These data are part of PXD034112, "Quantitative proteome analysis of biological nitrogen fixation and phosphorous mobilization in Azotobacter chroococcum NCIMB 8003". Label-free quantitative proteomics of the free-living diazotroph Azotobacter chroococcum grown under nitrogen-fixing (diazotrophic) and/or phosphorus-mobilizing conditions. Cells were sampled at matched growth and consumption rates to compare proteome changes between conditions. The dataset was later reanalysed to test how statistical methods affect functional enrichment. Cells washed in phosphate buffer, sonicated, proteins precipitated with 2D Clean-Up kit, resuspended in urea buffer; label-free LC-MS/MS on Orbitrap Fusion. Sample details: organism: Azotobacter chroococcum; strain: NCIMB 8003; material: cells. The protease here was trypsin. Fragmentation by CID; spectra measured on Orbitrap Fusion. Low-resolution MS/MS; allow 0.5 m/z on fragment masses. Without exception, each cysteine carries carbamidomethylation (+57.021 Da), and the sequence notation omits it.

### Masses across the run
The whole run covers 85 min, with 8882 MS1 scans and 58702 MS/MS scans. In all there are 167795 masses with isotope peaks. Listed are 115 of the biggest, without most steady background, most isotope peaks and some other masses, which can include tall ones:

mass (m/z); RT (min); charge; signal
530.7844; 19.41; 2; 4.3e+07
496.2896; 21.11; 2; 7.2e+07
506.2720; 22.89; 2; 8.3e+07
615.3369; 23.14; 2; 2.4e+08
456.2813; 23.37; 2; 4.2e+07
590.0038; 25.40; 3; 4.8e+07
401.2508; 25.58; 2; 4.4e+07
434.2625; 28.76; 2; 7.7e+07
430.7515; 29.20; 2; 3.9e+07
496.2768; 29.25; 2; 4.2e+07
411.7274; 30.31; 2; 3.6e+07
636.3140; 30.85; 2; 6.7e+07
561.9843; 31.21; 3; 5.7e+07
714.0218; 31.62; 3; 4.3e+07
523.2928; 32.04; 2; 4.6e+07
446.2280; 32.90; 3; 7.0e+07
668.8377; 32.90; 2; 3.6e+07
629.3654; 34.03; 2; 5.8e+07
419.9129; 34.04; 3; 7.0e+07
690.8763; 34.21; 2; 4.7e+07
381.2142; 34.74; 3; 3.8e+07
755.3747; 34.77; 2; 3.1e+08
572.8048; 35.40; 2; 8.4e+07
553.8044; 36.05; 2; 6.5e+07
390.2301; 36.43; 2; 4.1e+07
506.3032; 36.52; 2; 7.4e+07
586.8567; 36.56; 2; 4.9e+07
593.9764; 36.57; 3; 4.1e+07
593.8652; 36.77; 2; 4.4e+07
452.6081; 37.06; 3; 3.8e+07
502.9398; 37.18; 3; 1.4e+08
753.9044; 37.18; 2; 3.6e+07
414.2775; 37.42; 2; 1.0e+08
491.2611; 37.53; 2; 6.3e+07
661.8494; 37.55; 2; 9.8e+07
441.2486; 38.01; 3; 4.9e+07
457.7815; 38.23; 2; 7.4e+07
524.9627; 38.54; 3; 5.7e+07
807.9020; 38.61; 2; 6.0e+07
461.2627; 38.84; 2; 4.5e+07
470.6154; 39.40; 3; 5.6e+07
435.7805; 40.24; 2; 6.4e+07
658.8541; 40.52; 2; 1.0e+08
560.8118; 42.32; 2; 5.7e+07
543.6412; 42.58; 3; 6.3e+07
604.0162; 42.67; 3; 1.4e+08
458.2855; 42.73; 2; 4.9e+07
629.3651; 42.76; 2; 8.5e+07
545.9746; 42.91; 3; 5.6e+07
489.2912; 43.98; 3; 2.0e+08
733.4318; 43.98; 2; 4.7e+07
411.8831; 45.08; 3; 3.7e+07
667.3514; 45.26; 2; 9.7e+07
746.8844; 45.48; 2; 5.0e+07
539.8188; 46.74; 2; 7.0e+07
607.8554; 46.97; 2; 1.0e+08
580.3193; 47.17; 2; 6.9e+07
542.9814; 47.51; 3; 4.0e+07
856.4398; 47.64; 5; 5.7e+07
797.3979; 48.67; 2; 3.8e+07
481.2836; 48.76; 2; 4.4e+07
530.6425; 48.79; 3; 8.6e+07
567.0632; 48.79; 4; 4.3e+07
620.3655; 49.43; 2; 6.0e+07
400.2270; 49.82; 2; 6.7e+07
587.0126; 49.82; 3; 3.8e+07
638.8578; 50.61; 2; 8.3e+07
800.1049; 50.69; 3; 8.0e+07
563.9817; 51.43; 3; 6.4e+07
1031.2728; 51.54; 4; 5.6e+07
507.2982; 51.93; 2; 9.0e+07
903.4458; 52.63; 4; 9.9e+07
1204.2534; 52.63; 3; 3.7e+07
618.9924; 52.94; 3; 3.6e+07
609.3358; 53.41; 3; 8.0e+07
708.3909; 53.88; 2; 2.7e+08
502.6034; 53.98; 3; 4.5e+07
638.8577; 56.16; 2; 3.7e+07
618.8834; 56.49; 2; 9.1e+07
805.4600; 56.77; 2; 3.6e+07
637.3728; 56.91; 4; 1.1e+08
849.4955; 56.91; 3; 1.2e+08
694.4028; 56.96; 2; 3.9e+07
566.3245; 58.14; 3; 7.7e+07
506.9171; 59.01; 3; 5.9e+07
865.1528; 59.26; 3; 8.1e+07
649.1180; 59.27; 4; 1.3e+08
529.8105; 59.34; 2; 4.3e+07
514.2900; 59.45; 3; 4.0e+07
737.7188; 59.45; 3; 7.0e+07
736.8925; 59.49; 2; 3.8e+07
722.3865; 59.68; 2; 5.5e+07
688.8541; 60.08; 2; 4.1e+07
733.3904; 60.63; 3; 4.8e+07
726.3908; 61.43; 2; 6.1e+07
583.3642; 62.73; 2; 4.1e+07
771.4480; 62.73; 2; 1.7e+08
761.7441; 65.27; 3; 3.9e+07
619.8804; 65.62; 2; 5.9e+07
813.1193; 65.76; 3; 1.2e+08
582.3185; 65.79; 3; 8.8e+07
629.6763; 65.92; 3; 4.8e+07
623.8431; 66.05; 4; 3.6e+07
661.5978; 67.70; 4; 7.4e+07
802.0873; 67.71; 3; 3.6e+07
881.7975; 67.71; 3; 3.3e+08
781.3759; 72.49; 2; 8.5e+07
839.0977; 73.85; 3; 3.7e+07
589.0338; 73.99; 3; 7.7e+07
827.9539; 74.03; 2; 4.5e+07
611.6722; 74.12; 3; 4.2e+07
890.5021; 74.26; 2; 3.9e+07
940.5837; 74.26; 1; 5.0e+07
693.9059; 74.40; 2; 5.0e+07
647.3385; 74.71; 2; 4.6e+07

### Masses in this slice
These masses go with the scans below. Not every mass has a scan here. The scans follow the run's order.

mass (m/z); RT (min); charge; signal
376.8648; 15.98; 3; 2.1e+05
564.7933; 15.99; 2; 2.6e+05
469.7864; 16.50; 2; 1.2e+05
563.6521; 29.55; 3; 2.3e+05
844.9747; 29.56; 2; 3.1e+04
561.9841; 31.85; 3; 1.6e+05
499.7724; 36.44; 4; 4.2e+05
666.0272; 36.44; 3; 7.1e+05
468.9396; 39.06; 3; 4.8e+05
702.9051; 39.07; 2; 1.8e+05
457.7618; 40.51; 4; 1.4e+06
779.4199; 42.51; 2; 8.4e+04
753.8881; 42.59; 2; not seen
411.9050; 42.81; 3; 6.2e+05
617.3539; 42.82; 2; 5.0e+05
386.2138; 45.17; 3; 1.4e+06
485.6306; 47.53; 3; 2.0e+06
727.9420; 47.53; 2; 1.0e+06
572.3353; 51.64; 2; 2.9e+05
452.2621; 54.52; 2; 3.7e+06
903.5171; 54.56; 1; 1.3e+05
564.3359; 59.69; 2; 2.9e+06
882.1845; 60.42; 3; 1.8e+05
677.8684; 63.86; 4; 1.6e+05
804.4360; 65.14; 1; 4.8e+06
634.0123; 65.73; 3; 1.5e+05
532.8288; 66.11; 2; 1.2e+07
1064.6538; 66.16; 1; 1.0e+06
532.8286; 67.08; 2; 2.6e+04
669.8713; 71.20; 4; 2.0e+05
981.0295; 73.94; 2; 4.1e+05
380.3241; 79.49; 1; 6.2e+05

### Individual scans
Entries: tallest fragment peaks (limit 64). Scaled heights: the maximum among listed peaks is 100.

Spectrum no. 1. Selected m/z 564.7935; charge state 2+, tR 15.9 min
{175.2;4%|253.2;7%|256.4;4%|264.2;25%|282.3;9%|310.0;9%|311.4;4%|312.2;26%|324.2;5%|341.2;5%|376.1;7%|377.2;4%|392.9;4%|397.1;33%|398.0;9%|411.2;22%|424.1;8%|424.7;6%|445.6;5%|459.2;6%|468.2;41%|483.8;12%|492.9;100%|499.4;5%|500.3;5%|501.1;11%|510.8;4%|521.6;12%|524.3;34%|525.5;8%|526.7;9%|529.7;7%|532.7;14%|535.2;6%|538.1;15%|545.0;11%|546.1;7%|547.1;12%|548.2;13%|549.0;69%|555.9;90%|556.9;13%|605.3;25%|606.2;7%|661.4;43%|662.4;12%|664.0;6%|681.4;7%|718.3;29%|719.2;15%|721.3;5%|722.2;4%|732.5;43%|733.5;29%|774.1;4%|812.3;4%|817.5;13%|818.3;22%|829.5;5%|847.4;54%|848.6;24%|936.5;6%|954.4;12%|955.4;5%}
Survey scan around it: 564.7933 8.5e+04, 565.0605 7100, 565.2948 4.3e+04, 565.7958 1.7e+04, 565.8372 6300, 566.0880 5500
Peak annotations:
- 175.2: y1
- 264.2: b3-H2O
- 312.2: y2
- 397.1: b4
- 398.0: b4 isotope
- 411.2: y3
- 468.2: b5
- 492.9: y8++
- 524.3: y4
- 525.5: y4 isotope
- 555.9: prec-H2O++
- 605.3: b6
- 606.2: b6 isotope
- 661.4: y5
- 662.4: y5 isotope
- 718.3: b7
- 719.2: b7 isotope
- 732.5: y6
- 817.5: b8
- 829.5: y7-H2O
- 847.4: y7
- 936.5: b9-H2O
- 954.4: b9
- 955.4: b9 isotope
Assignment: SGHDAHLVHR, confident

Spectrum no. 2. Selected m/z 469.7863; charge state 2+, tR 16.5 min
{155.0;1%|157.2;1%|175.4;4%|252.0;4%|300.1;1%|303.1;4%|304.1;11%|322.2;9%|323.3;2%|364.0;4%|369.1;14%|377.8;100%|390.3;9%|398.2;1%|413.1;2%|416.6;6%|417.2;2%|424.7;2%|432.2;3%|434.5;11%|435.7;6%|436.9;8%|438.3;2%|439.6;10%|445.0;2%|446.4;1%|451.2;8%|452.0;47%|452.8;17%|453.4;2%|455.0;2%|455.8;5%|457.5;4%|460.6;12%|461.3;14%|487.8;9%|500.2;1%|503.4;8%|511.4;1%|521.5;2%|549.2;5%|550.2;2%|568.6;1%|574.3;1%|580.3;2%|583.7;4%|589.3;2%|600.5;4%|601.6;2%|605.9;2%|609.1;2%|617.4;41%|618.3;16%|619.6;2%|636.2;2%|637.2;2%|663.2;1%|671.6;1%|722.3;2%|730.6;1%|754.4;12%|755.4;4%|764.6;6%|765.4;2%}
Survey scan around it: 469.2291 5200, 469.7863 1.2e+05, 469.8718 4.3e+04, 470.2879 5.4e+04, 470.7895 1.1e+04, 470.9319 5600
Peak annotations:
- 303.1: y2
- 304.1: b3-H2O
- 322.2: b3
- 377.8: y6++
- 390.3: y3
- 434.5: y7++
- 460.6: prec-H2O++
- 503.4: y4
- 549.2: b5
- 617.4: y5
- 754.4: y6
- 755.4: y6 isotope
- 764.6: b7
Assignment: ALHNLSKR, confident

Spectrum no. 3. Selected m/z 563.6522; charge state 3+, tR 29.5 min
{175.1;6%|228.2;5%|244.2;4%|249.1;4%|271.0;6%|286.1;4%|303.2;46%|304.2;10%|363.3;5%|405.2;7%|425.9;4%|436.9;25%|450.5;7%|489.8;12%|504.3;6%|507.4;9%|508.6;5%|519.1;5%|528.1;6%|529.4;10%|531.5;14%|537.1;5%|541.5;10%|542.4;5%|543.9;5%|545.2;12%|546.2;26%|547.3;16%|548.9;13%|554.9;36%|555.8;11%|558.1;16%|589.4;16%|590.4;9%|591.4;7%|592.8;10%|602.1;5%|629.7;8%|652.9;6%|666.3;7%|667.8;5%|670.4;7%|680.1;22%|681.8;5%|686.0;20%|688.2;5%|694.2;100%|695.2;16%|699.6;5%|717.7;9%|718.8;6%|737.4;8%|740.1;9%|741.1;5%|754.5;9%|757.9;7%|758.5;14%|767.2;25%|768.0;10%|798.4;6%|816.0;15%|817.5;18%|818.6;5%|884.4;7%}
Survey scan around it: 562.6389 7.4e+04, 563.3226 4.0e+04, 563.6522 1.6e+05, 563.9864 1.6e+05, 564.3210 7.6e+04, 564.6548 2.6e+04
Peak annotations:
- 175.1: y1
- 228.2: a2
- 303.2: y2
- 436.9: y7++
- 589.4: b5
- 694.2: b12++
- 717.7: y12++
- 758.5: y6
- 767.2: y13++
- 817.5: b7
- 818.6: b7 isotope
Assignment: RVAYVVENARVEQR, confident

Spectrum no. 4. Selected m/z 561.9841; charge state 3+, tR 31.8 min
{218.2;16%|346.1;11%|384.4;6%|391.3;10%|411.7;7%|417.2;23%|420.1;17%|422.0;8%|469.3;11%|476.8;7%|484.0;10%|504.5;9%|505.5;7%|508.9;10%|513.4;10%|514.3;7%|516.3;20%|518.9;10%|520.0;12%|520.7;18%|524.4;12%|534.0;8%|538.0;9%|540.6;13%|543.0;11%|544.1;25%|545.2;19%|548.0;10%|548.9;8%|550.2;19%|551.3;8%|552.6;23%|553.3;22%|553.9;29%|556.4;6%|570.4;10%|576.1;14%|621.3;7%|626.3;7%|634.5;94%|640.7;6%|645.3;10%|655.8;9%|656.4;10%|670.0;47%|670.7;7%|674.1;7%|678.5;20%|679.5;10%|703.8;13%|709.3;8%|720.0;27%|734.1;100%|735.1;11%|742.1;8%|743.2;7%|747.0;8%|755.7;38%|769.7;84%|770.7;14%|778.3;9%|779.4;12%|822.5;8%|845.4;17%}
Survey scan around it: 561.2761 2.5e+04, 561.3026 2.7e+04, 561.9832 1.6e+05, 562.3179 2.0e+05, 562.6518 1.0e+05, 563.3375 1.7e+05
Peak annotations:
- 218.2: y2
- 346.1: y3
- 417.2: y4
- 420.1: b7++
- 634.5: b11++
- 645.3: y6
- 670.0: b12++
- 734.1: b13++
- 769.7: b14++
- 822.5: b7-NH3
- 845.4: y8
Assignment: AINRRVEAEVEAQAK, probable

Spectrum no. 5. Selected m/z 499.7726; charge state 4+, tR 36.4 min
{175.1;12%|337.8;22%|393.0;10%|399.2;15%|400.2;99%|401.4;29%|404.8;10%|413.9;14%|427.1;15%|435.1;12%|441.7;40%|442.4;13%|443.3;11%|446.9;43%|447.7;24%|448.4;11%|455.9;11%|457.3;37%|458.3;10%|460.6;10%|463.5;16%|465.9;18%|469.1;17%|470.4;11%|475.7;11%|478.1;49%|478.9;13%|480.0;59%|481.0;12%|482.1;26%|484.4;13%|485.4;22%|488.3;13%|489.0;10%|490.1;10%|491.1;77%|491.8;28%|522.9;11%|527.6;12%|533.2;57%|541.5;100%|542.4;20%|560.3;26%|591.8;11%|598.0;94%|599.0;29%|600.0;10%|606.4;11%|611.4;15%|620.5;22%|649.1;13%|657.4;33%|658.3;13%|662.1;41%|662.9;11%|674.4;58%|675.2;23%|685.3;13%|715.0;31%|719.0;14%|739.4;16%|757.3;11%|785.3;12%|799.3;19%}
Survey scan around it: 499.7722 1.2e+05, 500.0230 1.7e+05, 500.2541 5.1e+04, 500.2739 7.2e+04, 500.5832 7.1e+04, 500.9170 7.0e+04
Peak annotations:
- 175.1: y1
- 337.8: y5++ or b9+++
- 400.2: y3
- 441.7: b12+++
- 457.3: b8++
- 480.0: b13+++
- 484.4: b4
- 533.2: b14+++
- 541.5: b10++
- 560.3: y4
- 591.8: y10++
- 598.0: b11++
- 662.1: b12++
- 674.4: y5
- 675.2: y5 isotope
- 719.0: b13++
Assignment: RLVDKSDVPALQNCPQR, possible; else RIVDKSDVPALQNCPQR, possible
Mass alone cannot separate the I and L versions.

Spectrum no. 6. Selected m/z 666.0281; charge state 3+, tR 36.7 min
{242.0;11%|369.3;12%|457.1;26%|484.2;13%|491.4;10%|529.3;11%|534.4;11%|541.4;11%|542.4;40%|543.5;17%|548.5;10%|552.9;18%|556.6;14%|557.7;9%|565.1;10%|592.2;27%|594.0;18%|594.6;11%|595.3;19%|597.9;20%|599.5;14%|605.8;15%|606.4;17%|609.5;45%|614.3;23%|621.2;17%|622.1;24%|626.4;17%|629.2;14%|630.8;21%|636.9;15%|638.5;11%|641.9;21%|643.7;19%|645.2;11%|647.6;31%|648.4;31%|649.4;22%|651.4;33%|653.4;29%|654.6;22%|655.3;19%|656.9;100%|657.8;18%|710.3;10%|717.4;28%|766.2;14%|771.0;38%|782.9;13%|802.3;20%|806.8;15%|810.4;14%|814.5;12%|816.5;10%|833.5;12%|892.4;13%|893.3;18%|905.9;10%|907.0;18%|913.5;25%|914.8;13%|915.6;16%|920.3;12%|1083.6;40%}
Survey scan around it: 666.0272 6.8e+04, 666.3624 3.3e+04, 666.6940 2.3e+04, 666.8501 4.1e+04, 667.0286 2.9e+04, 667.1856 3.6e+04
Peak annotations:
- 369.3: b3
- 484.2: b4
- 541.4: b10++
- 542.4: y9++
- 592.2: y10++
- 595.3: b5-NH3
- 597.9: b11++
- 802.3: y6
- 814.5: b7 or y14++
- 913.5: b8
- 915.6: y7
- 1083.6: y9
Assignment: RLVDKSDVPALQNCPQR, possible; else RIVDKSDVPALQNCPQR, possible
Mass alone cannot separate the I and L versions.

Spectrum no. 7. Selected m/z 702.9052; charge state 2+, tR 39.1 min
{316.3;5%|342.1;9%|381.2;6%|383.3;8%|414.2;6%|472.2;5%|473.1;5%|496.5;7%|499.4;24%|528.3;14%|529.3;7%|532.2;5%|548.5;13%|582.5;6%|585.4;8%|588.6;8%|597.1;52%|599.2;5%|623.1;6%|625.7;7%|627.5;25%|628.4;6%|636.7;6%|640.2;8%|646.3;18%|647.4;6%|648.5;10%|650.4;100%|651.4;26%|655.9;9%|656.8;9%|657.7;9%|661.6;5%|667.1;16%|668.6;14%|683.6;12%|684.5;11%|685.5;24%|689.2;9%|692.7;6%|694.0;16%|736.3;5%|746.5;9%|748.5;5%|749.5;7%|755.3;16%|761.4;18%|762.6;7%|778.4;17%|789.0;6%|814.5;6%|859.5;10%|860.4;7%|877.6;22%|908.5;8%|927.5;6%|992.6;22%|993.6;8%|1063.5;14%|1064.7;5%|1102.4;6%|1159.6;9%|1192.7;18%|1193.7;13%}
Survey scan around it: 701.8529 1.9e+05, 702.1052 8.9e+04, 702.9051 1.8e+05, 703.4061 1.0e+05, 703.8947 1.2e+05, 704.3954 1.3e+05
Peak annotations:
- 342.1: b3
- 383.3: y3
- 496.5: y4
- 528.3: b5
- 529.3: b5 isotope
- 597.1: y11++
- 627.5: b6
- 628.4: b6 isotope
- 646.3: y12++
- 650.4: y6
- 651.4: y6 isotope
- 694.0: prec-H2O++
- 755.3: b7
- 761.4: y7-NH3
- 778.4: y7
- 877.6: y8
- 992.6: y9
- 993.6: y9 isotope
- 1063.5: y10
- 1159.6: b11
- 1192.7: y11
- 1193.7: y11 isotope
Assignment: IVEADVQPGLHVK, confident

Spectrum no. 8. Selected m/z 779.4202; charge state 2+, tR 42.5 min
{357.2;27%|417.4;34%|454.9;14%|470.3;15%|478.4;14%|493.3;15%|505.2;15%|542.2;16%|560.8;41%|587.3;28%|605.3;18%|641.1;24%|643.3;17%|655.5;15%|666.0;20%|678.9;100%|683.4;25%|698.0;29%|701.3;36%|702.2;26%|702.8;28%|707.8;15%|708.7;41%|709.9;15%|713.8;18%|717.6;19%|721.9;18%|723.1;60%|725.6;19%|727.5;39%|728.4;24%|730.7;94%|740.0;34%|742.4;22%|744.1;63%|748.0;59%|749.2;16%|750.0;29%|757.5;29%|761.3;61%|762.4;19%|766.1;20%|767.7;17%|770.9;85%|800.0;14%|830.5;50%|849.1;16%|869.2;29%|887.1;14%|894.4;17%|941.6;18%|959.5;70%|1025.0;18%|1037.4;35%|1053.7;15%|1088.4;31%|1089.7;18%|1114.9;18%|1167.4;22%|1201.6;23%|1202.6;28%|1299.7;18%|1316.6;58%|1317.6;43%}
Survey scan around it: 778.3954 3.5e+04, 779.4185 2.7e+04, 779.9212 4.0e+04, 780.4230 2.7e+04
Peak annotations:
- 357.2: b3
- 417.4: y3
- 470.3: b4
- 587.3: y5
- 683.4: y6-H2O or b12-H2O++
- 701.3: y6
- 723.1: y12++
- 830.5: y7
- 959.5: y8
- 1088.4: y9
- 1201.6: y10
- 1299.7: y11-NH3
- 1316.6: y11
- 1317.6: y11 isotope
Assignment: LKDIEEENGIEIR, confident

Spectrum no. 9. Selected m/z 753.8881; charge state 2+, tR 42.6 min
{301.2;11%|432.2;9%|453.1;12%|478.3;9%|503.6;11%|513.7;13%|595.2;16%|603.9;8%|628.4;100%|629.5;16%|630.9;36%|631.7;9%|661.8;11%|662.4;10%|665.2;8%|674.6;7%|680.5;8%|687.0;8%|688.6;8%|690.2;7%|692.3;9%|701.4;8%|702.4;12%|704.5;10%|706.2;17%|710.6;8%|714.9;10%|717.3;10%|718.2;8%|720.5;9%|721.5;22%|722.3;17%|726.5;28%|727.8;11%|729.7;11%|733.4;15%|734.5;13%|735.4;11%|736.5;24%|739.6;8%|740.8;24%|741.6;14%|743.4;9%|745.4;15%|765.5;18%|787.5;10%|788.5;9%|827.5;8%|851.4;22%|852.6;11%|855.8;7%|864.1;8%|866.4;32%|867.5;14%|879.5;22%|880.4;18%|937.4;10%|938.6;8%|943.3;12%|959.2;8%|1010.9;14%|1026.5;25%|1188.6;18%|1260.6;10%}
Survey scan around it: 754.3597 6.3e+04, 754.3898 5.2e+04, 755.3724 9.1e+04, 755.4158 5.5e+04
Peak annotations:
- 301.2: y3-H2O or b3-NH3
- 432.2: y4
- 628.4: y6
- 629.5: y6 isotope
- 630.9: y11++
- 704.5: y12++
- 765.5: y7
- 851.4: a7
- 866.4: y8
- 867.5: y8 isotope
- 879.5: b7
- 1026.5: y9
- 1188.6: b10
- 1260.6: y11
Assignment: VFAYCTHPVLSGR, confident

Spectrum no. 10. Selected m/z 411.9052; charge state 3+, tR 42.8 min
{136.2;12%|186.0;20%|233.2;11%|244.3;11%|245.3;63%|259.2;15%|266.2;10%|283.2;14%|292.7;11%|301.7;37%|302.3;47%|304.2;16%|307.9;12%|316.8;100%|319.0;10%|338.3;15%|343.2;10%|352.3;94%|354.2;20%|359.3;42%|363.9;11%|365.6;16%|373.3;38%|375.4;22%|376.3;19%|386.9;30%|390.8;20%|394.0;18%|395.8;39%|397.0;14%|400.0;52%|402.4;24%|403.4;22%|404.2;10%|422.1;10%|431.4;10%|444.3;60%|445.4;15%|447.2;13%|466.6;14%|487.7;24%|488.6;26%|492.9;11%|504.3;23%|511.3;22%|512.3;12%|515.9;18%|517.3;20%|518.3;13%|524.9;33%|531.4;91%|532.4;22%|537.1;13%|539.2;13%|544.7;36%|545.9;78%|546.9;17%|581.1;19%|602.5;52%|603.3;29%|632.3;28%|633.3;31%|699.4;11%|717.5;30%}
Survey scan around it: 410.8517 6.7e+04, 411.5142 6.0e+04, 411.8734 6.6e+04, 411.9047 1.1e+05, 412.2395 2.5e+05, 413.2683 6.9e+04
Peak annotations:
- 136.2: Imm-Y
- 259.2: b5++
- 301.7: y6++
- 316.8: b6++
- 352.3: b7++
- 354.2: b4
- 359.3: y7++
- 373.3: y3
- 395.8: b8++
- 431.4: b9++
- 444.3: y4
- 445.4: y4 isotope
- 487.7: b10++
- 517.3: b5
- 524.9: y10++
- 531.4: y5
- 532.4: y5 isotope
- 544.7: b11++
- 602.5: y6
- 632.3: b6
- 717.5: y7
Assignment: GKAPYDASALLK, confident

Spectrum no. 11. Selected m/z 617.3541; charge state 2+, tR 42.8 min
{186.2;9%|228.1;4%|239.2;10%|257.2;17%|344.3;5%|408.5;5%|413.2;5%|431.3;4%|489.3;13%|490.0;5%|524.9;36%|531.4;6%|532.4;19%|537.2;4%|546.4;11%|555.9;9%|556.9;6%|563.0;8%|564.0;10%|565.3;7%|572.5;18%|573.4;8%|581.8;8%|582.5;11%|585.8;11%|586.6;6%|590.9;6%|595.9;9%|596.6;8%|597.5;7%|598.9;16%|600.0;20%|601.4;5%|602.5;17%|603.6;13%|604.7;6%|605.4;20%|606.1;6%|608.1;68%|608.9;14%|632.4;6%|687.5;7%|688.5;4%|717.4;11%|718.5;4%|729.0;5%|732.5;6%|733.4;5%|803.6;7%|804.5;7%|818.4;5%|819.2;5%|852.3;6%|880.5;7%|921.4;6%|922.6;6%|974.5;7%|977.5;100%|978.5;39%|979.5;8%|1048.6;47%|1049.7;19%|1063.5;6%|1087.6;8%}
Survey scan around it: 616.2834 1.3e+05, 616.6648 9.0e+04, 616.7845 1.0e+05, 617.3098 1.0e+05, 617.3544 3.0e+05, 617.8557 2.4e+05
The same neutral mass as scan 10, in a different charge state and at about the same time. Recurring here: scan 10's b6, y5, y6, y7 and y10++.
Peak annotations:
- 186.2: b2
- 239.2: b3-H2O
- 257.2: b3
- 489.3: a5 or y9++
- 524.9: y10++
- 531.4: y5
- 602.5: y6
- 608.1: prec-H2O++
- 632.4: b6
- 717.4: y7
- 718.5: y7 isotope
- 880.5: y8
- 974.5: b10
- 977.5: y9
- 978.5: y9 isotope
- 1048.6: y10
- 1049.7: y10 isotope
- 1087.6: b11
Assignment: GKAPYDASALLK, confident

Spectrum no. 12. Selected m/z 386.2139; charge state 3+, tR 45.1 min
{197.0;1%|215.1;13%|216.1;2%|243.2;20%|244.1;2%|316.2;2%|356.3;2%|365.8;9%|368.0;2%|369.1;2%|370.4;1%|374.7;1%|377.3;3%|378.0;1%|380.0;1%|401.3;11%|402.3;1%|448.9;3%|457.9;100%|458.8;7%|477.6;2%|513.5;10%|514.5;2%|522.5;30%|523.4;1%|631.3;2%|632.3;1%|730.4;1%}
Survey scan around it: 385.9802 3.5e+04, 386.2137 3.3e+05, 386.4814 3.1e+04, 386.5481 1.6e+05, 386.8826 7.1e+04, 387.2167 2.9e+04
Peak annotations:
- 215.1: a2
- 243.2: b2
- 356.3: b3
- 365.8: y6++
- 401.3: y7++
- 448.9: y8-H2O++
- 457.9: y8++
- 513.5: y9-H2O++
- 522.5: y9++
- 631.3: y5
- 730.4: y6
Assignment: IELAVGDHFR, confident

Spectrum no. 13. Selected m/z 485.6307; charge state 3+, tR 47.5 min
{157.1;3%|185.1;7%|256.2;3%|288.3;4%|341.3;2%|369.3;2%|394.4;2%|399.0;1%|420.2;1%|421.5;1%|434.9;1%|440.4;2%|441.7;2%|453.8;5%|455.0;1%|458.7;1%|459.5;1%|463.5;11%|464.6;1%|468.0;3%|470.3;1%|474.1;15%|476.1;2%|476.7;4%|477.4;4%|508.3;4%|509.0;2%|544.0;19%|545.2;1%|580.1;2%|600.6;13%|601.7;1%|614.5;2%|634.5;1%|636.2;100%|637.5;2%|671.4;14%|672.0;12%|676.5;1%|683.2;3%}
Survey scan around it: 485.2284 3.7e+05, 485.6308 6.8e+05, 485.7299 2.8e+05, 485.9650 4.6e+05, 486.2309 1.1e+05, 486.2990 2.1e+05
Peak annotations:
- 157.1: a2
- 185.1: b2
- 256.2: b3
- 508.3: y9++
- 544.0: y10++
- 600.6: y11++
- 636.2: y12++
- 671.4: y13++
Assignment: LAALAVELNDKAVK, confident

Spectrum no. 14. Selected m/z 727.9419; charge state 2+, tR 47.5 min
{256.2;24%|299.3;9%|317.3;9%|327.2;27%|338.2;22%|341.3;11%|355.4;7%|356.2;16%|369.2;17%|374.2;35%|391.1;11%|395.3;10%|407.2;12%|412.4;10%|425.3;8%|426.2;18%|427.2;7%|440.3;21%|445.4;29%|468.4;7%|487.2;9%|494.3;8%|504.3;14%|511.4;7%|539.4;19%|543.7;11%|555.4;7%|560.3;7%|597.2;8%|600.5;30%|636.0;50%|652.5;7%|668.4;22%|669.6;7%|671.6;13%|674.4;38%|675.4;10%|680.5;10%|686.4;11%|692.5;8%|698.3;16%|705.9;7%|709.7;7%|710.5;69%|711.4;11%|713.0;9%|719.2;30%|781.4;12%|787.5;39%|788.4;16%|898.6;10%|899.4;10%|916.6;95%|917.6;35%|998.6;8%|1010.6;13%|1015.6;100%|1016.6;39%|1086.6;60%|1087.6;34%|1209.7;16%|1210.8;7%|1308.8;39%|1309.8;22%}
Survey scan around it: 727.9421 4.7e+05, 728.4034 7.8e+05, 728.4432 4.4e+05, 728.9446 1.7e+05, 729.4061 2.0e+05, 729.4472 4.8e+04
Same neutral mass as scan 13, in a different charge state and at about the same time. The peaks in common include scan 13's b3, y10++, y11++, y12++ and y13++.
Peak annotations:
- 256.2: b3
- 299.3: y3-H2O
- 317.3: y3
- 341.3: a4
- 369.2: b4
- 412.4: a5
- 440.3: b5
- 445.4: y4
- 511.4: a6
- 539.4: b6
- 543.7: y10++
- 560.3: y5
- 600.5: y11++
- 636.0: y12++
- 668.4: b7
- 669.6: b7 isotope
- 671.6: y13++
- 674.4: y6
- 675.4: y6 isotope
- 719.2: prec-H2O++
- 781.4: b8
- 787.5: y7
- 788.4: y7 isotope
- 916.6: y8
- 917.6: y8 isotope
- 998.6: y9-NH3
- 1010.6: b10
- 1015.6: y9
- 1016.6: y9 isotope
- 1086.6: y10
- 1087.6: y10 isotope
- 1209.7: b12
- 1210.8: b12 isotope
- 1308.8: b13
- 1309.8: b13 isotope
Assignment: LAALAVELNDKAVK, confident

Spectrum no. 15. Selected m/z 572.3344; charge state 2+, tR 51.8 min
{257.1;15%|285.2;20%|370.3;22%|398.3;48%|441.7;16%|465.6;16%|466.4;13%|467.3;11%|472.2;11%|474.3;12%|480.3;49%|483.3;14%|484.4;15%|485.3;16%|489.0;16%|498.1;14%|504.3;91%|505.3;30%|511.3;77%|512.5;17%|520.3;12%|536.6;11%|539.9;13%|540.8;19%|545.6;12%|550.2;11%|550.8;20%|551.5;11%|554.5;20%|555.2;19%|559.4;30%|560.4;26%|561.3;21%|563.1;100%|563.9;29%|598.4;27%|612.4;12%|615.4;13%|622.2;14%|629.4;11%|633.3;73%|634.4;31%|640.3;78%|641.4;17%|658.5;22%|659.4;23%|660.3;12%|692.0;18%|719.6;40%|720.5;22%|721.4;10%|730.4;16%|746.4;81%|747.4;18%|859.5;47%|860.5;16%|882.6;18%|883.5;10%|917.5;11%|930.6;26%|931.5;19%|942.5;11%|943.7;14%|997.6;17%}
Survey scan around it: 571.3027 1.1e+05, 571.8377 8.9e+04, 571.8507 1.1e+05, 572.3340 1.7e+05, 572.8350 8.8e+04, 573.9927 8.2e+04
Peak annotations:
- 257.1: a4
- 285.2: b4
- 398.3: b5
- 504.3: y4
- 505.3: y4 isotope
- 511.3: b6
- 512.5: b6 isotope
- 563.1: prec-H2O++
- 633.3: y5
- 634.4: y5 isotope
- 640.3: b7
- 641.4: b7 isotope
- 746.4: y6
- 747.4: y6 isotope
- 859.5: y7
- 860.5: y7 isotope
- 997.6: b10
Assignment: GGAVLLEPIM[Oxidation]K, confident

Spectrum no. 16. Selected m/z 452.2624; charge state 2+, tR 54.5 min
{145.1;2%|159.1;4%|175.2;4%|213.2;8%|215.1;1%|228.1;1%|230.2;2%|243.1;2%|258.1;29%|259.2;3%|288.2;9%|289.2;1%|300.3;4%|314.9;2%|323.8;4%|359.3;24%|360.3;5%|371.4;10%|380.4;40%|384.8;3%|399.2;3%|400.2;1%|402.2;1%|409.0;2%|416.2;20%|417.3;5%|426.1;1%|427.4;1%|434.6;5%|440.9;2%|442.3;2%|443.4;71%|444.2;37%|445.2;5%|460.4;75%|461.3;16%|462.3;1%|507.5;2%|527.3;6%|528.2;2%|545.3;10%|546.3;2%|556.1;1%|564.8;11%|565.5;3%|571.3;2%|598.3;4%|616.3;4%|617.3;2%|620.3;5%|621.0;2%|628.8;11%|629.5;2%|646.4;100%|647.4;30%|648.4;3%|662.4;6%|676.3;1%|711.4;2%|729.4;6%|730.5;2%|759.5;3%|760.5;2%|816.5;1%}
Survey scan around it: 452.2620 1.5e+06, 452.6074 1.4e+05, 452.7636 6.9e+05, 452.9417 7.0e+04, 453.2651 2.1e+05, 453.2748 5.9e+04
Peak annotations:
- 159.1: Imm-W
- 175.2: y1
- 230.2: a3
- 258.1: b3
- 288.2: y2
- 323.8: y5++
- 359.3: y3
- 360.3: y3 isotope
- 371.4: y6-H2O++
- 380.4: y6++
- 416.2: a4
- 443.4: prec-H2O++
- 460.4: y4
- 461.3: y4 isotope
- 527.3: b5-H2O
- 528.2: b5-H2O isotope
- 545.3: b5
- 546.3: b5 isotope
- 598.3: b6-H2O
- 616.3: b6
- 617.3: b6 isotope
- 646.4: y5
- 647.4: y5 isotope
- 711.4: b7-H2O
- 729.4: b7
- 730.5: b7 isotope
- 759.5: y6
- 760.5: y6 isotope
Assignment: SGLWTALR, confident

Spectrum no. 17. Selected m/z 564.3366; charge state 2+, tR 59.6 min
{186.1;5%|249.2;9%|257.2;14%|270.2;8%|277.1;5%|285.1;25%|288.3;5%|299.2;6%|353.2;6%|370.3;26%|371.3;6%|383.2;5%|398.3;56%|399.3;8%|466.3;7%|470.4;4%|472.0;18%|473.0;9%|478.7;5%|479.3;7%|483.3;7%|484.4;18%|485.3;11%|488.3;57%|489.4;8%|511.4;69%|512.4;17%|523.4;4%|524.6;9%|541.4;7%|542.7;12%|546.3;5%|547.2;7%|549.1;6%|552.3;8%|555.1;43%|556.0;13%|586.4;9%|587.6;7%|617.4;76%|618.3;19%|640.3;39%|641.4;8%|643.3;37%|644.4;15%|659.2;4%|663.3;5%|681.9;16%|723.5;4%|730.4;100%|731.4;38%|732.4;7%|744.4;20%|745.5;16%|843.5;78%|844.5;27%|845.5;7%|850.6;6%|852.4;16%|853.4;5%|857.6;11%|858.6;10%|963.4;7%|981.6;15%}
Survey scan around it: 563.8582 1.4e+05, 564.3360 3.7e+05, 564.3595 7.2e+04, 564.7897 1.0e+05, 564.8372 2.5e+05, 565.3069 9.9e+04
Compared with scan 15, the neutral mass is about 16.00 Da lighter. The peaks in common include that scan's b4, b5, b6 and b7. Shifted by that mass: that scan's b10 to 981.6, y4 to 488.3, y5 to 617.4, y6 to 730.4, y7 to 843.5.
Peak annotations:
- 186.1: b3
- 257.2: a4
- 285.1: b4
- 370.3: a5
- 398.3: b5
- 399.3: b5 isotope
- 472.0: y8++
- 483.3: a6
- 488.3: y4
- 489.4: y4 isotope
- 511.4: b6
- 512.4: b6 isotope
- 555.1: prec-H2O++
- 617.4: y5
- 618.3: y5 isotope
- 640.3: b7
- 641.4: b7 isotope
- 730.4: y6
- 731.4: y6 isotope
- 843.5: y7
- 844.5: y7 isotope
- 850.6: b9
- 981.6: b10
Assignment: GGAVLLEPIMK, confident

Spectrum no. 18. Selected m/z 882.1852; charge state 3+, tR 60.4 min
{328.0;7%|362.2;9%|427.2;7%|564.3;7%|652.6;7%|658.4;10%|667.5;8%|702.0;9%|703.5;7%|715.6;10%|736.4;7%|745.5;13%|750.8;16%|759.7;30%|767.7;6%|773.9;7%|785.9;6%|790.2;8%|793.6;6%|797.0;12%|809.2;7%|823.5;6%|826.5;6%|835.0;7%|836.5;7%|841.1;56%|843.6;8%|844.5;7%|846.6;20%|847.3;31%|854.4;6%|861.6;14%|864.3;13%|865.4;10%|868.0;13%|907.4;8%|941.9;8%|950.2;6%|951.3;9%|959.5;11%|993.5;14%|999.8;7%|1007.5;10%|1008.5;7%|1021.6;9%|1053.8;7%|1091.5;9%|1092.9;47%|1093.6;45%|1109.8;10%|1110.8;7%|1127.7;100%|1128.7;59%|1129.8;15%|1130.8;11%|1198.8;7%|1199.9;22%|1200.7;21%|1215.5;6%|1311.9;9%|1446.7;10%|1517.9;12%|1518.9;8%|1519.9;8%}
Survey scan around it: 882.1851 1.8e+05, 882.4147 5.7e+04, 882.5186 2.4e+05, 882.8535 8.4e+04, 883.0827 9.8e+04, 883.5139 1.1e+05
Peak annotations: nothing assigned
Assignment: not identified

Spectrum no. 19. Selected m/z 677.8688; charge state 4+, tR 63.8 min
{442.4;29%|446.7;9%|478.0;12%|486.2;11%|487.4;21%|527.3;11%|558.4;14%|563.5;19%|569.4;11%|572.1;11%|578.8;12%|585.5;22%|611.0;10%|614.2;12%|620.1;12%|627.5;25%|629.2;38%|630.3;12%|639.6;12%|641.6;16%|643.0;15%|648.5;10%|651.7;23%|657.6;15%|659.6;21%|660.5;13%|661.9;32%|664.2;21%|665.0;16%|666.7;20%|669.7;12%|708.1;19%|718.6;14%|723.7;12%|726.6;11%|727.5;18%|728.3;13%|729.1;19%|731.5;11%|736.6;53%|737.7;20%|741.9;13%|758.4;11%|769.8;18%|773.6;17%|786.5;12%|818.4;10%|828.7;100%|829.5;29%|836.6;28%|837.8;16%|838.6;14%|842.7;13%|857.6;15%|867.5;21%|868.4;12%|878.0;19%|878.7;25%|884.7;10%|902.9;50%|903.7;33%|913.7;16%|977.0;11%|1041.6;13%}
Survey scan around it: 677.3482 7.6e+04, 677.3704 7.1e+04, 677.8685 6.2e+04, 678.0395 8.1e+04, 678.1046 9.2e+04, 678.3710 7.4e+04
Peak annotations:
- 442.4: b7++
- 627.5: b11++
- 736.6: b6
- 737.7: b6 isotope
- 828.7: y14++
- 878.0: y15++
- 913.7: y8 or y16++
Assignment: KAM[Oxidation]FQNM[Oxidation]AVSLFEHELIKTTLPK, probable

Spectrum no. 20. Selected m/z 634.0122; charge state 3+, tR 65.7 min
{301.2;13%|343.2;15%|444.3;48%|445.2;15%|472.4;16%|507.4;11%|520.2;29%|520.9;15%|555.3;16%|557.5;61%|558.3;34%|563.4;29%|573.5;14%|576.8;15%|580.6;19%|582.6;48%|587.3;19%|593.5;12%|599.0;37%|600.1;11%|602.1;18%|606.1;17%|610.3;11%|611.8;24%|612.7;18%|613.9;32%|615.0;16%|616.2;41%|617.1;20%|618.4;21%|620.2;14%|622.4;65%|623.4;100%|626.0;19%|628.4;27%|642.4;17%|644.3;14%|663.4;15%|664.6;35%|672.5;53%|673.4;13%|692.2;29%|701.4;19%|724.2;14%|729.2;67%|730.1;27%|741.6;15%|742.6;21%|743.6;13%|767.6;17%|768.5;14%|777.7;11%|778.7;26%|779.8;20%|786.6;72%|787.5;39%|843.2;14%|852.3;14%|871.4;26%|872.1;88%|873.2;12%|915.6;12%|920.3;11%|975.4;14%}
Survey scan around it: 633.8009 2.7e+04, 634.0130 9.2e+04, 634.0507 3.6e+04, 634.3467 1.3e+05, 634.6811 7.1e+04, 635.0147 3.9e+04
Peak annotations:
- 343.2: y3
- 444.3: y4 or b5
- 557.5: y5
- 563.4: y10++
- 580.6: b11++
- 628.4: y6
- 644.3: b7
- 664.6: y12++
- 672.5: b13++
- 729.2: y13++ or b14++
- 741.6: y7
- 786.6: y14++
- 843.2: y15++
- 871.4: y16++
Assignment: ASGLDEAMLDRLALTPAR, confident

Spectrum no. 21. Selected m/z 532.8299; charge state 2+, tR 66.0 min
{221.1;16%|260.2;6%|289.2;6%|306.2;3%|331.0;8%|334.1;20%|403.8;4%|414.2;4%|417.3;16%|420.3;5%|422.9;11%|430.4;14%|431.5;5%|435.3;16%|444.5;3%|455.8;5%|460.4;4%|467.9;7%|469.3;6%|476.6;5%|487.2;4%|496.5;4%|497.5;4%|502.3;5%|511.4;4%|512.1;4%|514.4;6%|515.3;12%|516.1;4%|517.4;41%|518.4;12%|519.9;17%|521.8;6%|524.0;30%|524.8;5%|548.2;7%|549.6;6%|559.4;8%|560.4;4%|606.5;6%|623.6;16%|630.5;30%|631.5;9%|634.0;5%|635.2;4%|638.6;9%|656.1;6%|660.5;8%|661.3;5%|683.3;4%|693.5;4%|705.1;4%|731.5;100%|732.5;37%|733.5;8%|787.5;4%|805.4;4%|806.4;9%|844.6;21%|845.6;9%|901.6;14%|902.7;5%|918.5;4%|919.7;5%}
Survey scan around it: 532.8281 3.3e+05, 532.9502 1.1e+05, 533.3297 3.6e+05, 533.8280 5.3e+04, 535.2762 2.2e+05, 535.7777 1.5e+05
Peak annotations:
- 221.1: b2
- 260.2: y2
- 306.2: a3
- 334.1: b3
- 417.3: b4-H2O
- 422.9: y8++
- 430.4: y4
- 431.5: y4 isotope
- 435.3: b4
- 517.4: y5
- 518.4: y5 isotope
- 524.0: prec-H2O++
- 630.5: y6
- 631.5: y6 isotope
- 731.5: y7
- 732.5: y7 isotope
- 787.5: b8-H2O
- 844.6: y8
- 845.6: y8 isotope
- 901.6: y9
- 902.7: y9 isotope
- 918.5: b9
Assignment: YGITLSGILK, confident

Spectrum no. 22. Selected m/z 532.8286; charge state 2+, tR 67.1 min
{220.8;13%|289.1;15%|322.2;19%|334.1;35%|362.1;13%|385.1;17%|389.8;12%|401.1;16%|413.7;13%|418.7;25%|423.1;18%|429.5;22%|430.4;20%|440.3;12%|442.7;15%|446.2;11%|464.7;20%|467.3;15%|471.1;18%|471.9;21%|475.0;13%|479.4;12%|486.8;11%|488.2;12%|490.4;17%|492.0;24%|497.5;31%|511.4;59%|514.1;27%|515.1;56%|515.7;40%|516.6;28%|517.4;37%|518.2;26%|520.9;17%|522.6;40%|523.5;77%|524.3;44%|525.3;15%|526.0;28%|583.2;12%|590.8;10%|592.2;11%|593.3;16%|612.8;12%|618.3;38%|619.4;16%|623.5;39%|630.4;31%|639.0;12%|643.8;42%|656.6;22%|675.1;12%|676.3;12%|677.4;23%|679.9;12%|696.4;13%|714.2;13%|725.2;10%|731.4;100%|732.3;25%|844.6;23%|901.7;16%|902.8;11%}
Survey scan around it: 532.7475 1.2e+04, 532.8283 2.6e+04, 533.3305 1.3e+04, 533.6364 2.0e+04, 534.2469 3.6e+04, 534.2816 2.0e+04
Same precursor as scan 21. Recurring here: that scan's b3, y5, y6, y7, y8 and y9.
Peak annotations:
- 334.1: b3
- 517.4: y5
- 523.5: prec-H2O++
- 630.4: y6
- 731.4: y7
- 732.3: y7 isotope
- 844.6: y8
- 901.7: y9
- 902.8: y9 isotope
Assignment: YGITLSGILK, confident

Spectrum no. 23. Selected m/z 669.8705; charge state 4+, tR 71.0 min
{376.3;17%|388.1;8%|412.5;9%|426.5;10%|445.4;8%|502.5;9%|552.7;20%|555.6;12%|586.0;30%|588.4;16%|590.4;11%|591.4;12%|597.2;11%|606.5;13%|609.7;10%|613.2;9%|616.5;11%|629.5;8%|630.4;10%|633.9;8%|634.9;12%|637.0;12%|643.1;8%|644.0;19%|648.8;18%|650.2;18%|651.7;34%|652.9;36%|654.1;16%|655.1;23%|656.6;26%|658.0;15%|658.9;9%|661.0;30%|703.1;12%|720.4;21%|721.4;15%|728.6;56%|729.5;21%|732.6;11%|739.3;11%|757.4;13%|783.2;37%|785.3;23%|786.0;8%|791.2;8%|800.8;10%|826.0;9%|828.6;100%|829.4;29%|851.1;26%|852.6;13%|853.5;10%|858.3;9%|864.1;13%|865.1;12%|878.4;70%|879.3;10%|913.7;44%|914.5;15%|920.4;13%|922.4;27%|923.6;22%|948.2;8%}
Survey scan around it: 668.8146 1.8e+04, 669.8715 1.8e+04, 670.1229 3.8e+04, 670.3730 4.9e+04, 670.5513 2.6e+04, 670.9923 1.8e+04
Against scan 19, the neutral mass is about 31.99 Da lighter. Recurring here: that scan's y14++ and y15++. Moved by the same mass, divided by the ion's charge: scan 19's b7++ to 426.5.
Peak annotations:
- 426.5: b7++
- 655.1: y11++
- 720.4: b6
- 728.6: y12++
- 783.2: y20+++
- 785.3: y13++
- 828.6: y14++
- 878.4: y15++
- 913.7: y8 or y16++
- 922.4: b8
Assignment: KAMFQNMAVSLFEHELIKTTLPK, confident

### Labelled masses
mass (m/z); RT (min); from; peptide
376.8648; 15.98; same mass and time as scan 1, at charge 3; SGHDAHLVHR
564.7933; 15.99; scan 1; SGHDAHLVHR
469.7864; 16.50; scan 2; ALHNLSKR
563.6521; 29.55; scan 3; RVAYVVENARVEQR
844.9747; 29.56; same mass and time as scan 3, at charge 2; RVAYVVENARVEQR
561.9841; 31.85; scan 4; AINRRVEAEVEAQAK
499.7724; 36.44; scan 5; RLVDKSDVPALQNCPQR (I or L uncertain)
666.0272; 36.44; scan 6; RLVDKSDVPALQNCPQR (I or L uncertain)
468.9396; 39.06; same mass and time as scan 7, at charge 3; IVEADVQPGLHVK
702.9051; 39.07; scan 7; IVEADVQPGLHVK
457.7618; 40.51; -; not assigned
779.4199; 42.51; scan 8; LKDIEEENGIEIR
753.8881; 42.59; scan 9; VFAYCTHPVLSGR
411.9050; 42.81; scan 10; GKAPYDASALLK
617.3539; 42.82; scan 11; GKAPYDASALLK
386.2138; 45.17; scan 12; IELAVGDHFR
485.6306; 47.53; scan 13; LAALAVELNDKAVK
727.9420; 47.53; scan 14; LAALAVELNDKAVK
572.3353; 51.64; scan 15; GGAVLLEPIM[Oxidation]K
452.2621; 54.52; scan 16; SGLWTALR
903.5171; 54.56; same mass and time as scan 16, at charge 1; SGLWTALR
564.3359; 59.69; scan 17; GGAVLLEPIMK
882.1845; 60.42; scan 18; not assigned
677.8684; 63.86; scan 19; KAM[Oxidation]FQNM[Oxidation]AVSLFEHELIKTTLPK
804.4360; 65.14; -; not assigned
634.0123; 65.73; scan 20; ASGLDEAMLDRLALTPAR
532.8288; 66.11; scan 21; YGITLSGILK
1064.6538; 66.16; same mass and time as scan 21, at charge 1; YGITLSGILK
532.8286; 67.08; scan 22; YGITLSGILK
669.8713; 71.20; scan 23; KAMFQNMAVSLFEHELIKTTLPK
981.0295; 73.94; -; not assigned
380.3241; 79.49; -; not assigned